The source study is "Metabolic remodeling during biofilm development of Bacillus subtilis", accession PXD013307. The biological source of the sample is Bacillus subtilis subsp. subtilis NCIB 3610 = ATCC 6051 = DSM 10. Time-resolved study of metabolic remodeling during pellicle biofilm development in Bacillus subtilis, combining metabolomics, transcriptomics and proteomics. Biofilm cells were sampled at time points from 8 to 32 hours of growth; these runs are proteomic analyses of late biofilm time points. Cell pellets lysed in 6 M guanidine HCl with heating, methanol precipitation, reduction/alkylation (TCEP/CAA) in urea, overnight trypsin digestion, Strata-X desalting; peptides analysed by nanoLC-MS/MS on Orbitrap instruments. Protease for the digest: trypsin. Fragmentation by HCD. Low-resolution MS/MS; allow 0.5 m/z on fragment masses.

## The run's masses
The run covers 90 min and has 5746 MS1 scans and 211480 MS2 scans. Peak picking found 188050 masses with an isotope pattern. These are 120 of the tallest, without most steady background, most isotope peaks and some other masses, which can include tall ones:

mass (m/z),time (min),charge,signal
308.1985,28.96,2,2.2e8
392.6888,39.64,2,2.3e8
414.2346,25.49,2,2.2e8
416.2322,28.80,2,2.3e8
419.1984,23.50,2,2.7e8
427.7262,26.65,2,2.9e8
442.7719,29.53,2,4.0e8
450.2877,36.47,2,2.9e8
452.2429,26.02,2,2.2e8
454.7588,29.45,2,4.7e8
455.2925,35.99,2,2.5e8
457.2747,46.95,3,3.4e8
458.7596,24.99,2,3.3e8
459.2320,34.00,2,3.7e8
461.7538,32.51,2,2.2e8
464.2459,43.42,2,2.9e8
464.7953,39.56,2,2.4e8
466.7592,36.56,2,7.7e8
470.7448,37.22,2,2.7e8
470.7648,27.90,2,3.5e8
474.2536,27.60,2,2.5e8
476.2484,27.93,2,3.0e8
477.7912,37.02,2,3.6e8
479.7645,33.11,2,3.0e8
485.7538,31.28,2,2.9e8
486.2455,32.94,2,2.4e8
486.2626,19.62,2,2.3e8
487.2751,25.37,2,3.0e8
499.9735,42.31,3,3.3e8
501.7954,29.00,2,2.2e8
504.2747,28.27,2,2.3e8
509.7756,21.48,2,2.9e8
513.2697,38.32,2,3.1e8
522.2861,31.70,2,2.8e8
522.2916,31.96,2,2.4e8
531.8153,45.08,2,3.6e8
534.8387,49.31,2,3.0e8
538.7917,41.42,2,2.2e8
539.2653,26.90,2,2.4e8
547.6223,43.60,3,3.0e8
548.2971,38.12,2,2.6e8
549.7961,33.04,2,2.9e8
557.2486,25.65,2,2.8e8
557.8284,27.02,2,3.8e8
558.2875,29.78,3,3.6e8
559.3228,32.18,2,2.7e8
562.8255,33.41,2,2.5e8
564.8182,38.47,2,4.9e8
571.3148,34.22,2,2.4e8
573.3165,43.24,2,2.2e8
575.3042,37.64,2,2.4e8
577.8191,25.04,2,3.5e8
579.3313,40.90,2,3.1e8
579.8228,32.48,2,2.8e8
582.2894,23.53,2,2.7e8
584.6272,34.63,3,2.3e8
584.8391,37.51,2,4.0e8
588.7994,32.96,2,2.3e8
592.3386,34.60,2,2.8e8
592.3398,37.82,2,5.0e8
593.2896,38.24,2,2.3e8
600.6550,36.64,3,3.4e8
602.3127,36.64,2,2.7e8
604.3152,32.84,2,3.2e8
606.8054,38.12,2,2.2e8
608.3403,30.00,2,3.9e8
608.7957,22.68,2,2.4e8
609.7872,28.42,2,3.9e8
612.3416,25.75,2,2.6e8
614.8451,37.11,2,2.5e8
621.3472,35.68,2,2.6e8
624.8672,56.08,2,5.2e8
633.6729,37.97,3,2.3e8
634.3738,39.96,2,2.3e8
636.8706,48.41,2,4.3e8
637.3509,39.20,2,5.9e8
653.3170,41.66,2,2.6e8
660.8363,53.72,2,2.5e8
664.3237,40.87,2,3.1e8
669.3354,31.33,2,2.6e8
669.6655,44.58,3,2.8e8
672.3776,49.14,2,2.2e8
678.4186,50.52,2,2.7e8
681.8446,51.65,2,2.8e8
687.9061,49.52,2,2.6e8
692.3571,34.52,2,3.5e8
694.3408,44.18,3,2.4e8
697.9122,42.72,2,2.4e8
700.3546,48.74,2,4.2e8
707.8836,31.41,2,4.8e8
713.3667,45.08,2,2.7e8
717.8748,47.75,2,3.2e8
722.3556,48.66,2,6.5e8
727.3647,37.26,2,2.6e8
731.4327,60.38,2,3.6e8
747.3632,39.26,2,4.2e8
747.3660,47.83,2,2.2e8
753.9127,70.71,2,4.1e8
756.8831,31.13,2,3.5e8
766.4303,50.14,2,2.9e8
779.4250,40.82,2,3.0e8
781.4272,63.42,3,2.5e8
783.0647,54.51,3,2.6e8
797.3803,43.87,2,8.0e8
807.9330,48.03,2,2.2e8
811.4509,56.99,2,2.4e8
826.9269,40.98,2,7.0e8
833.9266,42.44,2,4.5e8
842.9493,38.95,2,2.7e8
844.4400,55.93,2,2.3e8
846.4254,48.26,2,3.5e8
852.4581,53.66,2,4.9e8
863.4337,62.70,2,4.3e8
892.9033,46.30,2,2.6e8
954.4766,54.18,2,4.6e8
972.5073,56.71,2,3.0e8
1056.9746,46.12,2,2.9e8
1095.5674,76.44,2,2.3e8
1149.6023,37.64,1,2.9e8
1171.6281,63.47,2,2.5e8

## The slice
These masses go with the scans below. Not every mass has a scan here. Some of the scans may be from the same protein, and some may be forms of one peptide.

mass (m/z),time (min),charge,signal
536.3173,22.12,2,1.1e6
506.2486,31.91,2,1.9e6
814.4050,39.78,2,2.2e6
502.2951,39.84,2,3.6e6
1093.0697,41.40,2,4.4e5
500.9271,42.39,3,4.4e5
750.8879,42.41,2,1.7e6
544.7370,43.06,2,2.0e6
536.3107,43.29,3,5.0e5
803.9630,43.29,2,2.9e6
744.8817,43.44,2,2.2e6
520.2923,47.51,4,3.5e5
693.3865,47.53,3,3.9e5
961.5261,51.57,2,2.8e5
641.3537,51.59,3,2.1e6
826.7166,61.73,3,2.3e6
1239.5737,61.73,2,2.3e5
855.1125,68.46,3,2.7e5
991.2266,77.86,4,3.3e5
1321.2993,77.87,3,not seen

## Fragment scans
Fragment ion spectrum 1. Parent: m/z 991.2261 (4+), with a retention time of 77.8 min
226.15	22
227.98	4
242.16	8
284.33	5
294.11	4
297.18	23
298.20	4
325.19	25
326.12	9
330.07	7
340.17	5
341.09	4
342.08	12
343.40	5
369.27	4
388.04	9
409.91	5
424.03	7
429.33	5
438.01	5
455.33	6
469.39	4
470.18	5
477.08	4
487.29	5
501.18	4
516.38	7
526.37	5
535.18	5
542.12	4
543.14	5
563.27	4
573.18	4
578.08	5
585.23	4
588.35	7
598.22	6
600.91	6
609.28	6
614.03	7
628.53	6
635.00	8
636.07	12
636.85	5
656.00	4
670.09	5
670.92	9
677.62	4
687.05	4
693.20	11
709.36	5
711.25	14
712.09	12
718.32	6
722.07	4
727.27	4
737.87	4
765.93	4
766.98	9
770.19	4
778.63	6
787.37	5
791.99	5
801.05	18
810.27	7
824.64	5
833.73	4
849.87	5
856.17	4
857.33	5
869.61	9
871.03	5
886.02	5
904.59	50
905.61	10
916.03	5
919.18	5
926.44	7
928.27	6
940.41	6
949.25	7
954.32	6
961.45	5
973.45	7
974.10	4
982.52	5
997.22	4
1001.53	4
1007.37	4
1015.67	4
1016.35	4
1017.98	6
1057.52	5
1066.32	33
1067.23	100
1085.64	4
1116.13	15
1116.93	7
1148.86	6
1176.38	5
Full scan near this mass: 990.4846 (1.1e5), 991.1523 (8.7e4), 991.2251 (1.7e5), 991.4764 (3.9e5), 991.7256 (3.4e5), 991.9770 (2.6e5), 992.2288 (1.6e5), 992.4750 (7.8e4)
What each peak is: b4 388.04, b5 487.29, y4 598.22, b13++ 693.20, y5 727.27, b15-H2O++ 801.05, y7 869.61, y15++ 904.59, y19++ 1066.32, b10 1085.64, y20++ 1116.13
Suggested sequence: DSNAVYQHGIDALFSIVPGAVPLEDAFEHAAEYMER
Posterior probability: 99%

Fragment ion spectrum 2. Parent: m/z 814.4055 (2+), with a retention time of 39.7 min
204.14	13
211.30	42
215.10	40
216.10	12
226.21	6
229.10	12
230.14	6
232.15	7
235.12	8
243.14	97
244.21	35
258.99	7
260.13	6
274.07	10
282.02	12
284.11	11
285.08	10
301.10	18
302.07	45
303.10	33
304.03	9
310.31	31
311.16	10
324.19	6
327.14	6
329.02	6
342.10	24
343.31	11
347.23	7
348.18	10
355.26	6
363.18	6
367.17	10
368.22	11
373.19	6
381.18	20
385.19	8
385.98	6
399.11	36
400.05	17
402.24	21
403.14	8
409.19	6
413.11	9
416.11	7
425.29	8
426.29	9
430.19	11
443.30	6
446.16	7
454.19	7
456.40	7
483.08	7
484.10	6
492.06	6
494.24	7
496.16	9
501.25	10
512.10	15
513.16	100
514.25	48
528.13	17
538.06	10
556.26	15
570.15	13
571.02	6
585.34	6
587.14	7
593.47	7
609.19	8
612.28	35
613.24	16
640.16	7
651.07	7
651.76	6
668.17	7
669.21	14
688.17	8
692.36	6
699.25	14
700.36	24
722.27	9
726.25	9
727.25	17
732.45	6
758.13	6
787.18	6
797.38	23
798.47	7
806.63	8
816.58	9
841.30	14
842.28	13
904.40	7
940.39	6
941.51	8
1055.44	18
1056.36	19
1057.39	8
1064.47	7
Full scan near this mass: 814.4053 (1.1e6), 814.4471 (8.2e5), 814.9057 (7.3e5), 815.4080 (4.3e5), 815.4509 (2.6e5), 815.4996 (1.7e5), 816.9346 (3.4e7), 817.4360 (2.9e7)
What each peak is: a2 215.10, b2 243.14, y3-NH3 284.11, y3 301.10, b3-H2O 324.19, b3 342.10, y4 402.24, y4 M+1 403.14, b4 413.11, y6 612.28, y6 M+1 613.24, b6 688.17, y7 726.25, y8 841.30, y9 940.39, y10 1055.44
Suggested sequence: LEVAC(+57.02)DVDNPLTGPK
Posterior probability: 99%

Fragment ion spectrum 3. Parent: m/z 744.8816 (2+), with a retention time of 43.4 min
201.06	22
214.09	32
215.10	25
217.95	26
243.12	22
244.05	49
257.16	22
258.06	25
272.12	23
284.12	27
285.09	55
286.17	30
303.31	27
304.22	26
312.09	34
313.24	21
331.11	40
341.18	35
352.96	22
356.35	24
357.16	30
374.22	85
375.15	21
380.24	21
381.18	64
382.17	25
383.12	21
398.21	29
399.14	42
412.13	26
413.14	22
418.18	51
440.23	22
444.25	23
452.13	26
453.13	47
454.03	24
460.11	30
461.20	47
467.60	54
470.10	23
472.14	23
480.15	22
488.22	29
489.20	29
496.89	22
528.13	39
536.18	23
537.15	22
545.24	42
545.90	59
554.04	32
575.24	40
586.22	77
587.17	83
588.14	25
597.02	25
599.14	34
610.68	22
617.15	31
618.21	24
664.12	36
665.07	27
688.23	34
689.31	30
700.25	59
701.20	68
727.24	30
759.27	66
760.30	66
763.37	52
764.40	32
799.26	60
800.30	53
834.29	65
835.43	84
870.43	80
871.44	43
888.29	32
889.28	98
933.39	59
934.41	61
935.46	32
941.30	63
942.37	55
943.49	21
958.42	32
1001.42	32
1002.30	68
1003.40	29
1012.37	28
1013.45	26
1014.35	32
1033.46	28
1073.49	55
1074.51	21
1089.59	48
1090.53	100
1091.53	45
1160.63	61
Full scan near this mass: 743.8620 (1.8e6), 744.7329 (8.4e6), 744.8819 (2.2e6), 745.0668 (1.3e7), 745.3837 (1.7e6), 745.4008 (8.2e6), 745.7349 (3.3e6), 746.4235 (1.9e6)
What each peak is: y7++ 380.24, b5 or y4 488.22, y5 617.15, y6 688.23, y7 759.27, y8 888.29, y9 or b10 1001.42
Suggested sequence: ESLSALEAAEAIER
Posterior probability: 90%

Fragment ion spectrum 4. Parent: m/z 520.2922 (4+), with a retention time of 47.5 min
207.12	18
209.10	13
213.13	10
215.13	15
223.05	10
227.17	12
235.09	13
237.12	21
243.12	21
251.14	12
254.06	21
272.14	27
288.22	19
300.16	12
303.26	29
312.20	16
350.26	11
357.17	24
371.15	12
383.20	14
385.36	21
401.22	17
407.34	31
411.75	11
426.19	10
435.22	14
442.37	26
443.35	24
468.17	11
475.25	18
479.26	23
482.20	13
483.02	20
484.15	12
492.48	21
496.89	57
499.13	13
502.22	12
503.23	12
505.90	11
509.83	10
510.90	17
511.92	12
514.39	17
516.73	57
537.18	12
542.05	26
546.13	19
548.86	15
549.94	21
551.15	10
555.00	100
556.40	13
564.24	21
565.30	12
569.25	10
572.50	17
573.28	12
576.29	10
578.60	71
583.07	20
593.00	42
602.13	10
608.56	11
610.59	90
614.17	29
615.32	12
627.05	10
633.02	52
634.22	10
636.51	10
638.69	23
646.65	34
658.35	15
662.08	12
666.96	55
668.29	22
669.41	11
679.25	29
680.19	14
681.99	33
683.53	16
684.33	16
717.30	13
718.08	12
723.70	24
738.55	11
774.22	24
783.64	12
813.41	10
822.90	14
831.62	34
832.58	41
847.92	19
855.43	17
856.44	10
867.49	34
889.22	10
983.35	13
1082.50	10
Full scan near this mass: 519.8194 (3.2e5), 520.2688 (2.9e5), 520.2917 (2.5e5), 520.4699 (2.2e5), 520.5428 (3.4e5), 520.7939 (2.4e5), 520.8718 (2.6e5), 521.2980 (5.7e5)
What each peak is: b3 272.14, y2 303.26, b4 385.36, b5 514.39, y11++ 610.59, y5 614.17, y5 M+1 615.32, b13++ 627.05, y12++ 646.65, y13++ 681.99, b14++ 683.53
Suggested sequence: TAVIEMAAASGLHLVPVDKR
Posterior probability: 99%

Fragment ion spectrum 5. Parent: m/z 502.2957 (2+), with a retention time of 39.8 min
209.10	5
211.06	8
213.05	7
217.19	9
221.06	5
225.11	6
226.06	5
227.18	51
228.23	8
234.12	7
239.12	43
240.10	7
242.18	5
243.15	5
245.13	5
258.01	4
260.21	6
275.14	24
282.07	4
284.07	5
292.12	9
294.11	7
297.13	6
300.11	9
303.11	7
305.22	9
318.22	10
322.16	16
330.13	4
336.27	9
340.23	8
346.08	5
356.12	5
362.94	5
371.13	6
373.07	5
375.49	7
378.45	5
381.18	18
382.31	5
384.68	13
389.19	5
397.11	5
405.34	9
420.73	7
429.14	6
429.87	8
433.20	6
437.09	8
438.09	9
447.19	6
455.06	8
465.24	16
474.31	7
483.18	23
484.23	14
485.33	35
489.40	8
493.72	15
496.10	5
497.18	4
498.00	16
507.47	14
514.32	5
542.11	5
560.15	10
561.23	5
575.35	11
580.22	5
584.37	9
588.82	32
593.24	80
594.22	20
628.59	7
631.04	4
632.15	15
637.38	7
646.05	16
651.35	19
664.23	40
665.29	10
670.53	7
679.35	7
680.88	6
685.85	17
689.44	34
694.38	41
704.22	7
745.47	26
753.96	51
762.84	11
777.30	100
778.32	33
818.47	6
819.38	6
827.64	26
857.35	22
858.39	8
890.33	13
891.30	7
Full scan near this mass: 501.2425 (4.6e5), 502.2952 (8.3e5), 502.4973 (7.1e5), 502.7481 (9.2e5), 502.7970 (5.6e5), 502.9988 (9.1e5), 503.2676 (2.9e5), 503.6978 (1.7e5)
What each peak is: b2-H2O 209.10, b2 227.18, y2 294.11, b3-H2O 322.16, b3 340.23, y3 381.18, y3 M+1 382.31, y4 496.10, y5 593.24, y5 M+1 594.22, y6 664.23, y6 M+1 665.29, y7 777.30, y7 M+1 778.32, b8 857.35, b8 M+1 858.39, y8 890.33, y8 M+1 891.30
Suggested sequence: IIIAPDSFK
Posterior probability: 99%

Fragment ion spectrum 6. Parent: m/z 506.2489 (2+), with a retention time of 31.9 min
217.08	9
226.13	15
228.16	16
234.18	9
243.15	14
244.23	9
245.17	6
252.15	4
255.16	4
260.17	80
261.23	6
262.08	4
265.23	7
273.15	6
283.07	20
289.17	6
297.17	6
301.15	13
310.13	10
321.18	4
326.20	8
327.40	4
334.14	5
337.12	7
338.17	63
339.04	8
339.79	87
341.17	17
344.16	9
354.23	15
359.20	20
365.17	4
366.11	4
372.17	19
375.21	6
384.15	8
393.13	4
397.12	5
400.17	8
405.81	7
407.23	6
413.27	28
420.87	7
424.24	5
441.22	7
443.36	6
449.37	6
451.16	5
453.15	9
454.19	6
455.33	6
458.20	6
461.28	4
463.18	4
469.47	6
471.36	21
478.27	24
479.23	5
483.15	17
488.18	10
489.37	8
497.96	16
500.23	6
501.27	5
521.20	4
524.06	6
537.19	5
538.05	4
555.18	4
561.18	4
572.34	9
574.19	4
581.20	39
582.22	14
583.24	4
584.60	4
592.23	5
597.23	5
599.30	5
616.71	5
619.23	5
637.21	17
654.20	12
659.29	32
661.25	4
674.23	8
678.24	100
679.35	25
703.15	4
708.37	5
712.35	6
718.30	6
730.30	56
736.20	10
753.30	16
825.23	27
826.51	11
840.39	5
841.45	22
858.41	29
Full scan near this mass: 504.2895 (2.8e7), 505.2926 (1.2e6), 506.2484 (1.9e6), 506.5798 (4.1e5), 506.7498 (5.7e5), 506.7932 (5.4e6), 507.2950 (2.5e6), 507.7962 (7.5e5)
What each peak is: b3 334.14, y2 338.17, y6++ 339.79, y7++ or b4-H2O 413.27, y3 453.15, b5 488.18, y5 581.20, y5 M+1 582.22, y6-NH3 661.25, b7 674.23, y6 678.24, y6 M+1 679.35, y7 825.23
Suggested sequence: SVFPGADYR
Posterior probability: 99%

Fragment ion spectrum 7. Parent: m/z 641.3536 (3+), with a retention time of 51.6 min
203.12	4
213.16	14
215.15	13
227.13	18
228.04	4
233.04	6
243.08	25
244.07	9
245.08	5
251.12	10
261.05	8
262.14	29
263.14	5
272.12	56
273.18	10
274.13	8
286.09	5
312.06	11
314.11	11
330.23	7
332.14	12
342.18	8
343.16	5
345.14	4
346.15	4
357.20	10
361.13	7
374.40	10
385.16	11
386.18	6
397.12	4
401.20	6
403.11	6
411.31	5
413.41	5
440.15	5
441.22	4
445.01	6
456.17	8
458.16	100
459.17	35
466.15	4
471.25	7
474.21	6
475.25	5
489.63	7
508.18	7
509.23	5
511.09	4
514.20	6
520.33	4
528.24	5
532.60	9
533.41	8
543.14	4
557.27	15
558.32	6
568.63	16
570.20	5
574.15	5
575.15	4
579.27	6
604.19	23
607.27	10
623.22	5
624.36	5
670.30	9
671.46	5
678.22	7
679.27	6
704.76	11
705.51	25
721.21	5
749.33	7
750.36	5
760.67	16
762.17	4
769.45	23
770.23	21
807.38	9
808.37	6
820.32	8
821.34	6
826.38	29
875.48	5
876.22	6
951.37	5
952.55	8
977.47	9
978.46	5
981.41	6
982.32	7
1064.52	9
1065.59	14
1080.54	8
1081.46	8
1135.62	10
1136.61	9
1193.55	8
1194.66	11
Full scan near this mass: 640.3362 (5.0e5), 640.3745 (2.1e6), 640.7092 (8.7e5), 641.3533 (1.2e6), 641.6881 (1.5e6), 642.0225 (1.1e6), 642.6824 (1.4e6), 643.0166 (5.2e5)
Against scan 4, the neutral mass is about 156.10 Da lighter. Recurring here: that scan's b3, b4 and b5. Moved by the same mass, divided by the ion's charge: that scan's y5 to 458.16 (y4 here), y12++ to 568.63 (y11++ here), y13++ to 604.19 (y12++ here).
What each peak is: y2 262.14, b3 272.12, a4 357.20, y3 361.13, b4 385.16, y4 458.16, y4 M+1 459.17, b5 514.20, y5 557.27, y11++ 568.63, y12++ 604.19, y6 670.30, y14++ 704.76, y15++ 769.45, y7 807.38, y16++ 826.38, y17++ 875.48, y9 977.47, y9 M+1 978.46, y10 1064.52, y11 1135.62
Suggested sequence: TAVIEMAAASGLHLVPVDK
Posterior probability: 99%

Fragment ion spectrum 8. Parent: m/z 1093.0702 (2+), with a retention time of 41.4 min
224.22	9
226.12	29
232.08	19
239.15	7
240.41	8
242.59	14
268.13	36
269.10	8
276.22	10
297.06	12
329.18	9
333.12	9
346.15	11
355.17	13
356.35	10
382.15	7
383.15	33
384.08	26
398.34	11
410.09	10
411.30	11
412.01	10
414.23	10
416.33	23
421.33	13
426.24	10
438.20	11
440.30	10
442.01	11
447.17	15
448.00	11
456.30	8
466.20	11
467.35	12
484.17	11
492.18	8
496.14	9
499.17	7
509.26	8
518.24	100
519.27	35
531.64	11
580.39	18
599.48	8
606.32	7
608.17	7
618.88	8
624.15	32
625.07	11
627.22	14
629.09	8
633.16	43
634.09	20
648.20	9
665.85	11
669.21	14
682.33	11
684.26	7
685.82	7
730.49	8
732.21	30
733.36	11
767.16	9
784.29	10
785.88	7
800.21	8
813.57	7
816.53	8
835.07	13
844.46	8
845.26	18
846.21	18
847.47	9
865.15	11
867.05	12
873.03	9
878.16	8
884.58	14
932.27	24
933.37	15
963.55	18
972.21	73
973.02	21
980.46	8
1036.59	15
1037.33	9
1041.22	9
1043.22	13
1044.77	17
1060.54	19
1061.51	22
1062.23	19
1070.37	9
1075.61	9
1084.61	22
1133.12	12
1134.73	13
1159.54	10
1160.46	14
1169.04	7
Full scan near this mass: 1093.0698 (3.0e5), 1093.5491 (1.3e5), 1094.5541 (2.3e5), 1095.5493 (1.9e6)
What each peak is: y2 232.08, y3 346.15, a4 410.09, b4 438.20, y4 447.17, b5-NH3 492.18, b5 509.26, y5 518.24, y5 M+1 519.27, y11++ 580.39, b6-H2O 606.32, b6 624.15, b6 M+1 625.07, y6 633.16, y6 M+1 634.09, y7 732.21, y7 M+1 733.36, y8 845.26, y9 932.27, y9 M+1 933.37, y20++ 972.21, y10 1060.54, y11 1159.54
Suggested sequence: KLPVADGGEGTVQSLVDATNGR with an M+1 precursor
Posterior probability: 99%

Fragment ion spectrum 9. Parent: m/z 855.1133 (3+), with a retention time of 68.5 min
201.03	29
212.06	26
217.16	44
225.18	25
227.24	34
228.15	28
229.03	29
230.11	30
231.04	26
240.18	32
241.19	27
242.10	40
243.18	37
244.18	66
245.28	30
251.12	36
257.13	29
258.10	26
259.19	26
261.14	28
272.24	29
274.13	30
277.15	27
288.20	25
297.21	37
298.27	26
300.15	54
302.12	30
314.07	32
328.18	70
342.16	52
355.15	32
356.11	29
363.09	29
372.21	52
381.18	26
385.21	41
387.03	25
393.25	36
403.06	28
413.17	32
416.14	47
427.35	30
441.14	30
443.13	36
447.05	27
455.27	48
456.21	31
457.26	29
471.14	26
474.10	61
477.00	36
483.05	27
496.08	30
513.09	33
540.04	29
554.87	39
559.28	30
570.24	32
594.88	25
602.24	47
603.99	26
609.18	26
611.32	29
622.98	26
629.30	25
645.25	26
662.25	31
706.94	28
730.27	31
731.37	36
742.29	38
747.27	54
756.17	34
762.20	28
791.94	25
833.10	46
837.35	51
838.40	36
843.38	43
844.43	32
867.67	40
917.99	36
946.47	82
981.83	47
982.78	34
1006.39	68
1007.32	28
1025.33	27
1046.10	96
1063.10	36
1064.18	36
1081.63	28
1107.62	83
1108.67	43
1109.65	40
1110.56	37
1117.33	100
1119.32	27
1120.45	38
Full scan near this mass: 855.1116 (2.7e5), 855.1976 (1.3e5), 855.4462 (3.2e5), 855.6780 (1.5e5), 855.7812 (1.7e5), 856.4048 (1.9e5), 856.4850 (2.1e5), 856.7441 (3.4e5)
What each peak is: b4 403.06, y3 416.14, b5 474.10, y5 or b7 602.24, y6 or b9 730.27, y7 843.38, y17++ 946.47, y18++ or b20++ 981.83, y8 1006.39, y8 M+1 1007.32, y9 1107.62, y9 M+1 1108.67
Suggested sequence: DTEGAGAAGGLGWSLLTYLQADLKR
Posterior probability: 99%

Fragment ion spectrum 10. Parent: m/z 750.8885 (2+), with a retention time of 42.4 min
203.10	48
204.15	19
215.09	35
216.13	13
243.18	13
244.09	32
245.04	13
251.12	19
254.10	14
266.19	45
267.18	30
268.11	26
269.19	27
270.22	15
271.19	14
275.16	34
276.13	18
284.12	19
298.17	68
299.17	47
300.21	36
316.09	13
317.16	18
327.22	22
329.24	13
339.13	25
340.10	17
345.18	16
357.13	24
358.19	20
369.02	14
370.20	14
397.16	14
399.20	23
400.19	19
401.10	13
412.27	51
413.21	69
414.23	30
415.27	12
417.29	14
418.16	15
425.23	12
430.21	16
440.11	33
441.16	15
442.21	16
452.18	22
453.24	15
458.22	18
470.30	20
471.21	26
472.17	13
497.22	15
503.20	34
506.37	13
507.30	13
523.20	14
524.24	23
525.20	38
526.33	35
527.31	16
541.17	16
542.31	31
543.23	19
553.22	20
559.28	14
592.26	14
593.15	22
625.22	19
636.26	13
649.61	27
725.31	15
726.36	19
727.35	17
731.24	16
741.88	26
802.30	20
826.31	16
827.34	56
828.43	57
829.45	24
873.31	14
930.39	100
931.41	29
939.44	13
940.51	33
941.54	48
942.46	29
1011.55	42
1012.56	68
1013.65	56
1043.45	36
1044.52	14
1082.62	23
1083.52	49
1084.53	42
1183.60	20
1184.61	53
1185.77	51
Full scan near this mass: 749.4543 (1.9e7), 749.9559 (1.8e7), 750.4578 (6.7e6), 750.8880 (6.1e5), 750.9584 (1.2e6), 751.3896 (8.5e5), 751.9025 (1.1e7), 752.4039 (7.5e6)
What each peak is: a4 317.16, b4-H2O 327.22, b4 345.18, y3-H2O 357.13, a5 430.21, b5-H2O 440.11, b5 458.22, y5 503.20, b6-H2O 553.22, y7 731.24, prec-H2O++ 741.88, y8 802.30, y9 873.31, y10 930.39, y10 M+1 931.41, y11 1043.45, y11 M+1 1044.52
Suggested sequence: GTGELIGAALDAGAER
Posterior probability: 90%

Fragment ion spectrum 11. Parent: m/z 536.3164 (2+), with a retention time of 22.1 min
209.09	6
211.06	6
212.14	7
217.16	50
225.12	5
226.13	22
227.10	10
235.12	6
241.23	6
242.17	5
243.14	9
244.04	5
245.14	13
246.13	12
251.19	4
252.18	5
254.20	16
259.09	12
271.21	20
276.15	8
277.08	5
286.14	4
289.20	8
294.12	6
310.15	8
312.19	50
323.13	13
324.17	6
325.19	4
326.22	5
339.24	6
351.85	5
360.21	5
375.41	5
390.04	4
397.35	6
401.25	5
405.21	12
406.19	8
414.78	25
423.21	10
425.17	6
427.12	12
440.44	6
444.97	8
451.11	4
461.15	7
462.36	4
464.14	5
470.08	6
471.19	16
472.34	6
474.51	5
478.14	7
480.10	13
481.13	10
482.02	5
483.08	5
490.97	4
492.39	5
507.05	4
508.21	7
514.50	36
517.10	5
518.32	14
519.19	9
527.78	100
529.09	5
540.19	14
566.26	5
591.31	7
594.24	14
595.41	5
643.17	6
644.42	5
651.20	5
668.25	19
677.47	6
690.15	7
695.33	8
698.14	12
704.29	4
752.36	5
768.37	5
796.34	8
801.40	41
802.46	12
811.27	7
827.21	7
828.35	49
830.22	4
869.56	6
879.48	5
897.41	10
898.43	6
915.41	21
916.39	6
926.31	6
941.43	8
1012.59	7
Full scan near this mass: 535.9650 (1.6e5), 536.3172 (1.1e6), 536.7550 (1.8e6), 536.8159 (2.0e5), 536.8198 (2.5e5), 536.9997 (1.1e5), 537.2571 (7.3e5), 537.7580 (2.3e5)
What each peak is: a2 243.14, b2-NH3 254.20, y2-NH3 259.09, b2 271.21, y2 276.15, y4-NH3 461.15, b4-NH3 464.14, y4 478.14, y5 591.31, b5 594.24, b5 M+1 595.41, b6 695.33, y6 704.29, b7 796.34, y7 801.40, y7 M+1 802.46, b8-H2O 879.48, b8 897.41, y8 915.41, y8 M+1 916.39
Suggested sequence: RNPLITTTR
Posterior probability: 99%

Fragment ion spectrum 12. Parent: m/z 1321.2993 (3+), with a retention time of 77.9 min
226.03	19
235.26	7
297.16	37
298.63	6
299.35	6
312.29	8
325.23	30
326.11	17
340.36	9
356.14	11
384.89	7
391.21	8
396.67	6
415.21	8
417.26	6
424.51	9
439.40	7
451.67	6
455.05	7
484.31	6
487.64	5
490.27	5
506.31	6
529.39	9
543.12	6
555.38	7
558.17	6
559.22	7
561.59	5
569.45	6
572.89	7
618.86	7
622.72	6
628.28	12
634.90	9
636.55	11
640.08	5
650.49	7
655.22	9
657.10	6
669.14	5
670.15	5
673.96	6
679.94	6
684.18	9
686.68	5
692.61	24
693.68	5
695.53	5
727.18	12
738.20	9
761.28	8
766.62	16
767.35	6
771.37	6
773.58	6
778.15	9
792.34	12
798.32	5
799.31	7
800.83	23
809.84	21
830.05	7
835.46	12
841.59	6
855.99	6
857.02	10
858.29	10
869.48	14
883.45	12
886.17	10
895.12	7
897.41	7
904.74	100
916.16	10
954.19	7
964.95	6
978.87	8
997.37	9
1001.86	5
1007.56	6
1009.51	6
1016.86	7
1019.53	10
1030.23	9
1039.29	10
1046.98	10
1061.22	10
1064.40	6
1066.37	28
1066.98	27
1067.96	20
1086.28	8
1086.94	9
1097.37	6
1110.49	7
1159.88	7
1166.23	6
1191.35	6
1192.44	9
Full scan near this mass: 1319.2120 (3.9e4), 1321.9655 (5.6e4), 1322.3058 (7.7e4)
The same neutral mass as scan 1, at another charge and at about the same time. Recurring here: scan 1's y5, y7, y15++ and y19++.
What each peak is: y3-H2O 417.26, b12++ 636.55, y5 727.18, b7-NH3 761.28, b14++ 766.62, b7 778.15, y6 798.32, b15++ 809.84, y7 869.48, b8-H2O 897.41, y15++ 904.74, b17++ 916.16, b20-H2O++ 1019.53, y19++ 1066.37, y32+++ 1192.44
Suggested sequence: DSNAVYQHGIDALFSIVPGAVPLEDAFEHAAEYMER
Posterior probability: 99%

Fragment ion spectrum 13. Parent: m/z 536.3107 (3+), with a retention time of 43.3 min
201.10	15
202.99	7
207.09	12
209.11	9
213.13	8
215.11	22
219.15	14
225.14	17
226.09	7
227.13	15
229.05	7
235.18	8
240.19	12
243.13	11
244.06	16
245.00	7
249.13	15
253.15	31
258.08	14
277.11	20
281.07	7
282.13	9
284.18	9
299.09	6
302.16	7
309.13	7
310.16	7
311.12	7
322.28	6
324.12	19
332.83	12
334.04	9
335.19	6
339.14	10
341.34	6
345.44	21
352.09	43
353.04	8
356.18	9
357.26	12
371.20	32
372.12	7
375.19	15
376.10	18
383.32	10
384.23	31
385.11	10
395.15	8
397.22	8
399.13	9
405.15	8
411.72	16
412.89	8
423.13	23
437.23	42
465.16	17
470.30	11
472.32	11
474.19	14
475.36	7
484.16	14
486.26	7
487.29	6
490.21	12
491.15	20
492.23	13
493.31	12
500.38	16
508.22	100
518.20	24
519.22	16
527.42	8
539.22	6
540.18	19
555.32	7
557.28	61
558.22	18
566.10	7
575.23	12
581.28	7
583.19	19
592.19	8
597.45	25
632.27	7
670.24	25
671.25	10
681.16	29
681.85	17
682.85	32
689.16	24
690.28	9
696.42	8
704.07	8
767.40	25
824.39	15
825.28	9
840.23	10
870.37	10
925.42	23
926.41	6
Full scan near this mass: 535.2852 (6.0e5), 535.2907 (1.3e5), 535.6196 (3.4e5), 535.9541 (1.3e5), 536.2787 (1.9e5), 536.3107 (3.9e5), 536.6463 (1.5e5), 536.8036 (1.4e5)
What each peak is: b2-H2O 209.11, b2 227.13, b3 356.18, y3 371.20, y3 M+1 372.12, y7++ 384.23, b4 484.16, y4 500.38, y5-H2O 539.22, a5 555.32, y5 557.28, y5 M+1 558.22, y7 767.40, y8 824.39, y8 M+1 825.28, y9 925.42, y9 M+1 926.41
Suggested sequence: IIEQVVTGPLGEPVR
Posterior probability: 99%

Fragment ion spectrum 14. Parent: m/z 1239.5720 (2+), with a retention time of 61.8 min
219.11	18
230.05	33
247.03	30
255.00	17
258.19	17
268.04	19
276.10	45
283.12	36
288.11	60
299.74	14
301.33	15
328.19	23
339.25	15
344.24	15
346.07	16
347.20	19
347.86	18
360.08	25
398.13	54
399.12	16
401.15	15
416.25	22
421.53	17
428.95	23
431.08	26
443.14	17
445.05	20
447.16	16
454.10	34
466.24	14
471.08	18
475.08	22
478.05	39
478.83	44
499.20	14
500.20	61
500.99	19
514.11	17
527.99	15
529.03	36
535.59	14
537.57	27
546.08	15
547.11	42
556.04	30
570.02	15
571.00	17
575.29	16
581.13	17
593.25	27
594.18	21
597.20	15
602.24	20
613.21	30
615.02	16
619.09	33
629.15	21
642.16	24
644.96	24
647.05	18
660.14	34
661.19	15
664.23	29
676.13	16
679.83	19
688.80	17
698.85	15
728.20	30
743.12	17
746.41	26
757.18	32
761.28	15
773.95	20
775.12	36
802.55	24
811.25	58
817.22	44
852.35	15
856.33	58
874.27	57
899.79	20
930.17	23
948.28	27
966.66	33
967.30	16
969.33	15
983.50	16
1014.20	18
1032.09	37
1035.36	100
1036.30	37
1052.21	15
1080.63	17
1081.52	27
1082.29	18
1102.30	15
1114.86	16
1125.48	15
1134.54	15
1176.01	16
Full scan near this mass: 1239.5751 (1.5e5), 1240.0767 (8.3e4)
What each peak is: b3 230.05, y2 276.10, b4-H2O 283.12, y3 347.20, b5-H2O 398.13, b5-H2O M+1 399.12, y4 478.05, b6-H2O 529.03, b6 547.11, y5 593.25, b7-H2O 642.16, b7 660.14, b7 M+1 661.19, y6 664.23, y12++ 688.80, y13++ 746.41, b8-H2O 757.18, b8 775.12, y7 811.25, y15++ 852.35, b9-H2O 856.33, b9 874.27, y8 948.28, y17++ 966.66, b10-H2O 969.33, y18++ 1032.09, y9 1035.36, y9 M+1 1036.30, b11 1102.30, y10 1134.54
Suggested sequence: GATADMLDVLDQNVSHFADMAEK
Posterior probability: 99%

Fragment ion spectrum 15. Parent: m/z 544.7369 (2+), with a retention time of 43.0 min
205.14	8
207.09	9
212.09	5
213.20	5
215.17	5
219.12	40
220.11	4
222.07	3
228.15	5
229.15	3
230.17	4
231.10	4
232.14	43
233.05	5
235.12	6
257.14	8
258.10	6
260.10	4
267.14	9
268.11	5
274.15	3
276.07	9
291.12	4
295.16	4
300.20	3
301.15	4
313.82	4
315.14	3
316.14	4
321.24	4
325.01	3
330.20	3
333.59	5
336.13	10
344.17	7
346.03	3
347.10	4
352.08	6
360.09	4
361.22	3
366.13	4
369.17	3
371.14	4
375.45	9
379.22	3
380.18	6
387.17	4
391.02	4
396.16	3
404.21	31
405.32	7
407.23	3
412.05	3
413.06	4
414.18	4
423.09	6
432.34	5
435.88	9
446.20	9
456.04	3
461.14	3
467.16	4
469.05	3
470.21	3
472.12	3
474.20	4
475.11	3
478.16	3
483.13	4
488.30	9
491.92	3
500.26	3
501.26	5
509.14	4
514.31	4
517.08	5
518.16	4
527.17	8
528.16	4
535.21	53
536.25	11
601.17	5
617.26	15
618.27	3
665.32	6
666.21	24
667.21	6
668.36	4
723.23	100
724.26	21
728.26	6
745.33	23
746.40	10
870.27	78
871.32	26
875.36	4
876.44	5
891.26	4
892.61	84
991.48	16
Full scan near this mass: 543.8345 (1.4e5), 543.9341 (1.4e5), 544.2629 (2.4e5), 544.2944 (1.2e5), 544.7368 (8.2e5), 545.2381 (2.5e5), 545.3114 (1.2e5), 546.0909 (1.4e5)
What each peak is: b2 219.12, y2 232.14, y3 347.10, b3 366.13, y4-NH3 387.17, y4 404.21, b4 423.09, y8++ 435.88, y5 535.21, y6 666.21, y7 723.23, y8 870.27, y8 M+1 871.32
Suggested sequence: AFFGMMGDGR
Posterior probability: 99%

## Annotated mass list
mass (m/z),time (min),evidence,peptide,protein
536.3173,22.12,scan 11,RNPLITTTR,glxK
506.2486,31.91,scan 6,SVFPGADYR,glxK
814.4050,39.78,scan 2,LEVAC(+57.02)DVDNPLTGPK,glxK
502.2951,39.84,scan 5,IIIAPDSFK,glxK
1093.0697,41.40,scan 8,KLPVADGGEGTVQSLVDATNGR with an M+1 precursor,glxK
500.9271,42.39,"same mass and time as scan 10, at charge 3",GTGELIGAALDAGAER,glxK
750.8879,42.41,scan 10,GTGELIGAALDAGAER,glxK
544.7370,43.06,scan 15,AFFGMMGDGR,glxK
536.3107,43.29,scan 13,IIEQVVTGPLGEPVR,glxK
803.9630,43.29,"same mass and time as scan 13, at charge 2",IIEQVVTGPLGEPVR,glxK
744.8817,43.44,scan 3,ESLSALEAAEAIER,glxK
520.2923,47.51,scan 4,TAVIEMAAASGLHLVPVDKR,glxK
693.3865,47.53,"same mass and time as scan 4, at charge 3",TAVIEMAAASGLHLVPVDKR,glxK
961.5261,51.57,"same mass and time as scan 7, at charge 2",TAVIEMAAASGLHLVPVDK,glxK
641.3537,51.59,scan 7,TAVIEMAAASGLHLVPVDK,glxK
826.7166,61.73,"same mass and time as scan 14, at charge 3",GATADMLDVLDQNVSHFADMAEK,glxK
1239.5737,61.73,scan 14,GATADMLDVLDQNVSHFADMAEK,glxK
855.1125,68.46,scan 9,DTEGAGAAGGLGWSLLTYLQADLKR,glxK
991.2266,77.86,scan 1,DSNAVYQHGIDALFSIVPGAVPLEDAFEHAAEYMER,glxK
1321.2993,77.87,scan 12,DSNAVYQHGIDALFSIVPGAVPLEDAFEHAAEYMER,glxK

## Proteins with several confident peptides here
- Scans 1, 2, 3, 4, 5, 6, 7, 8, 9, 10, 11, 12, 13, 14 and 15: 14 peptides of Glycerate kinase (glxK, P42100). These scans cover residues 3-25, 29-128, 188-202, 213-235, 243-267 and 329-364 of its 382 residues.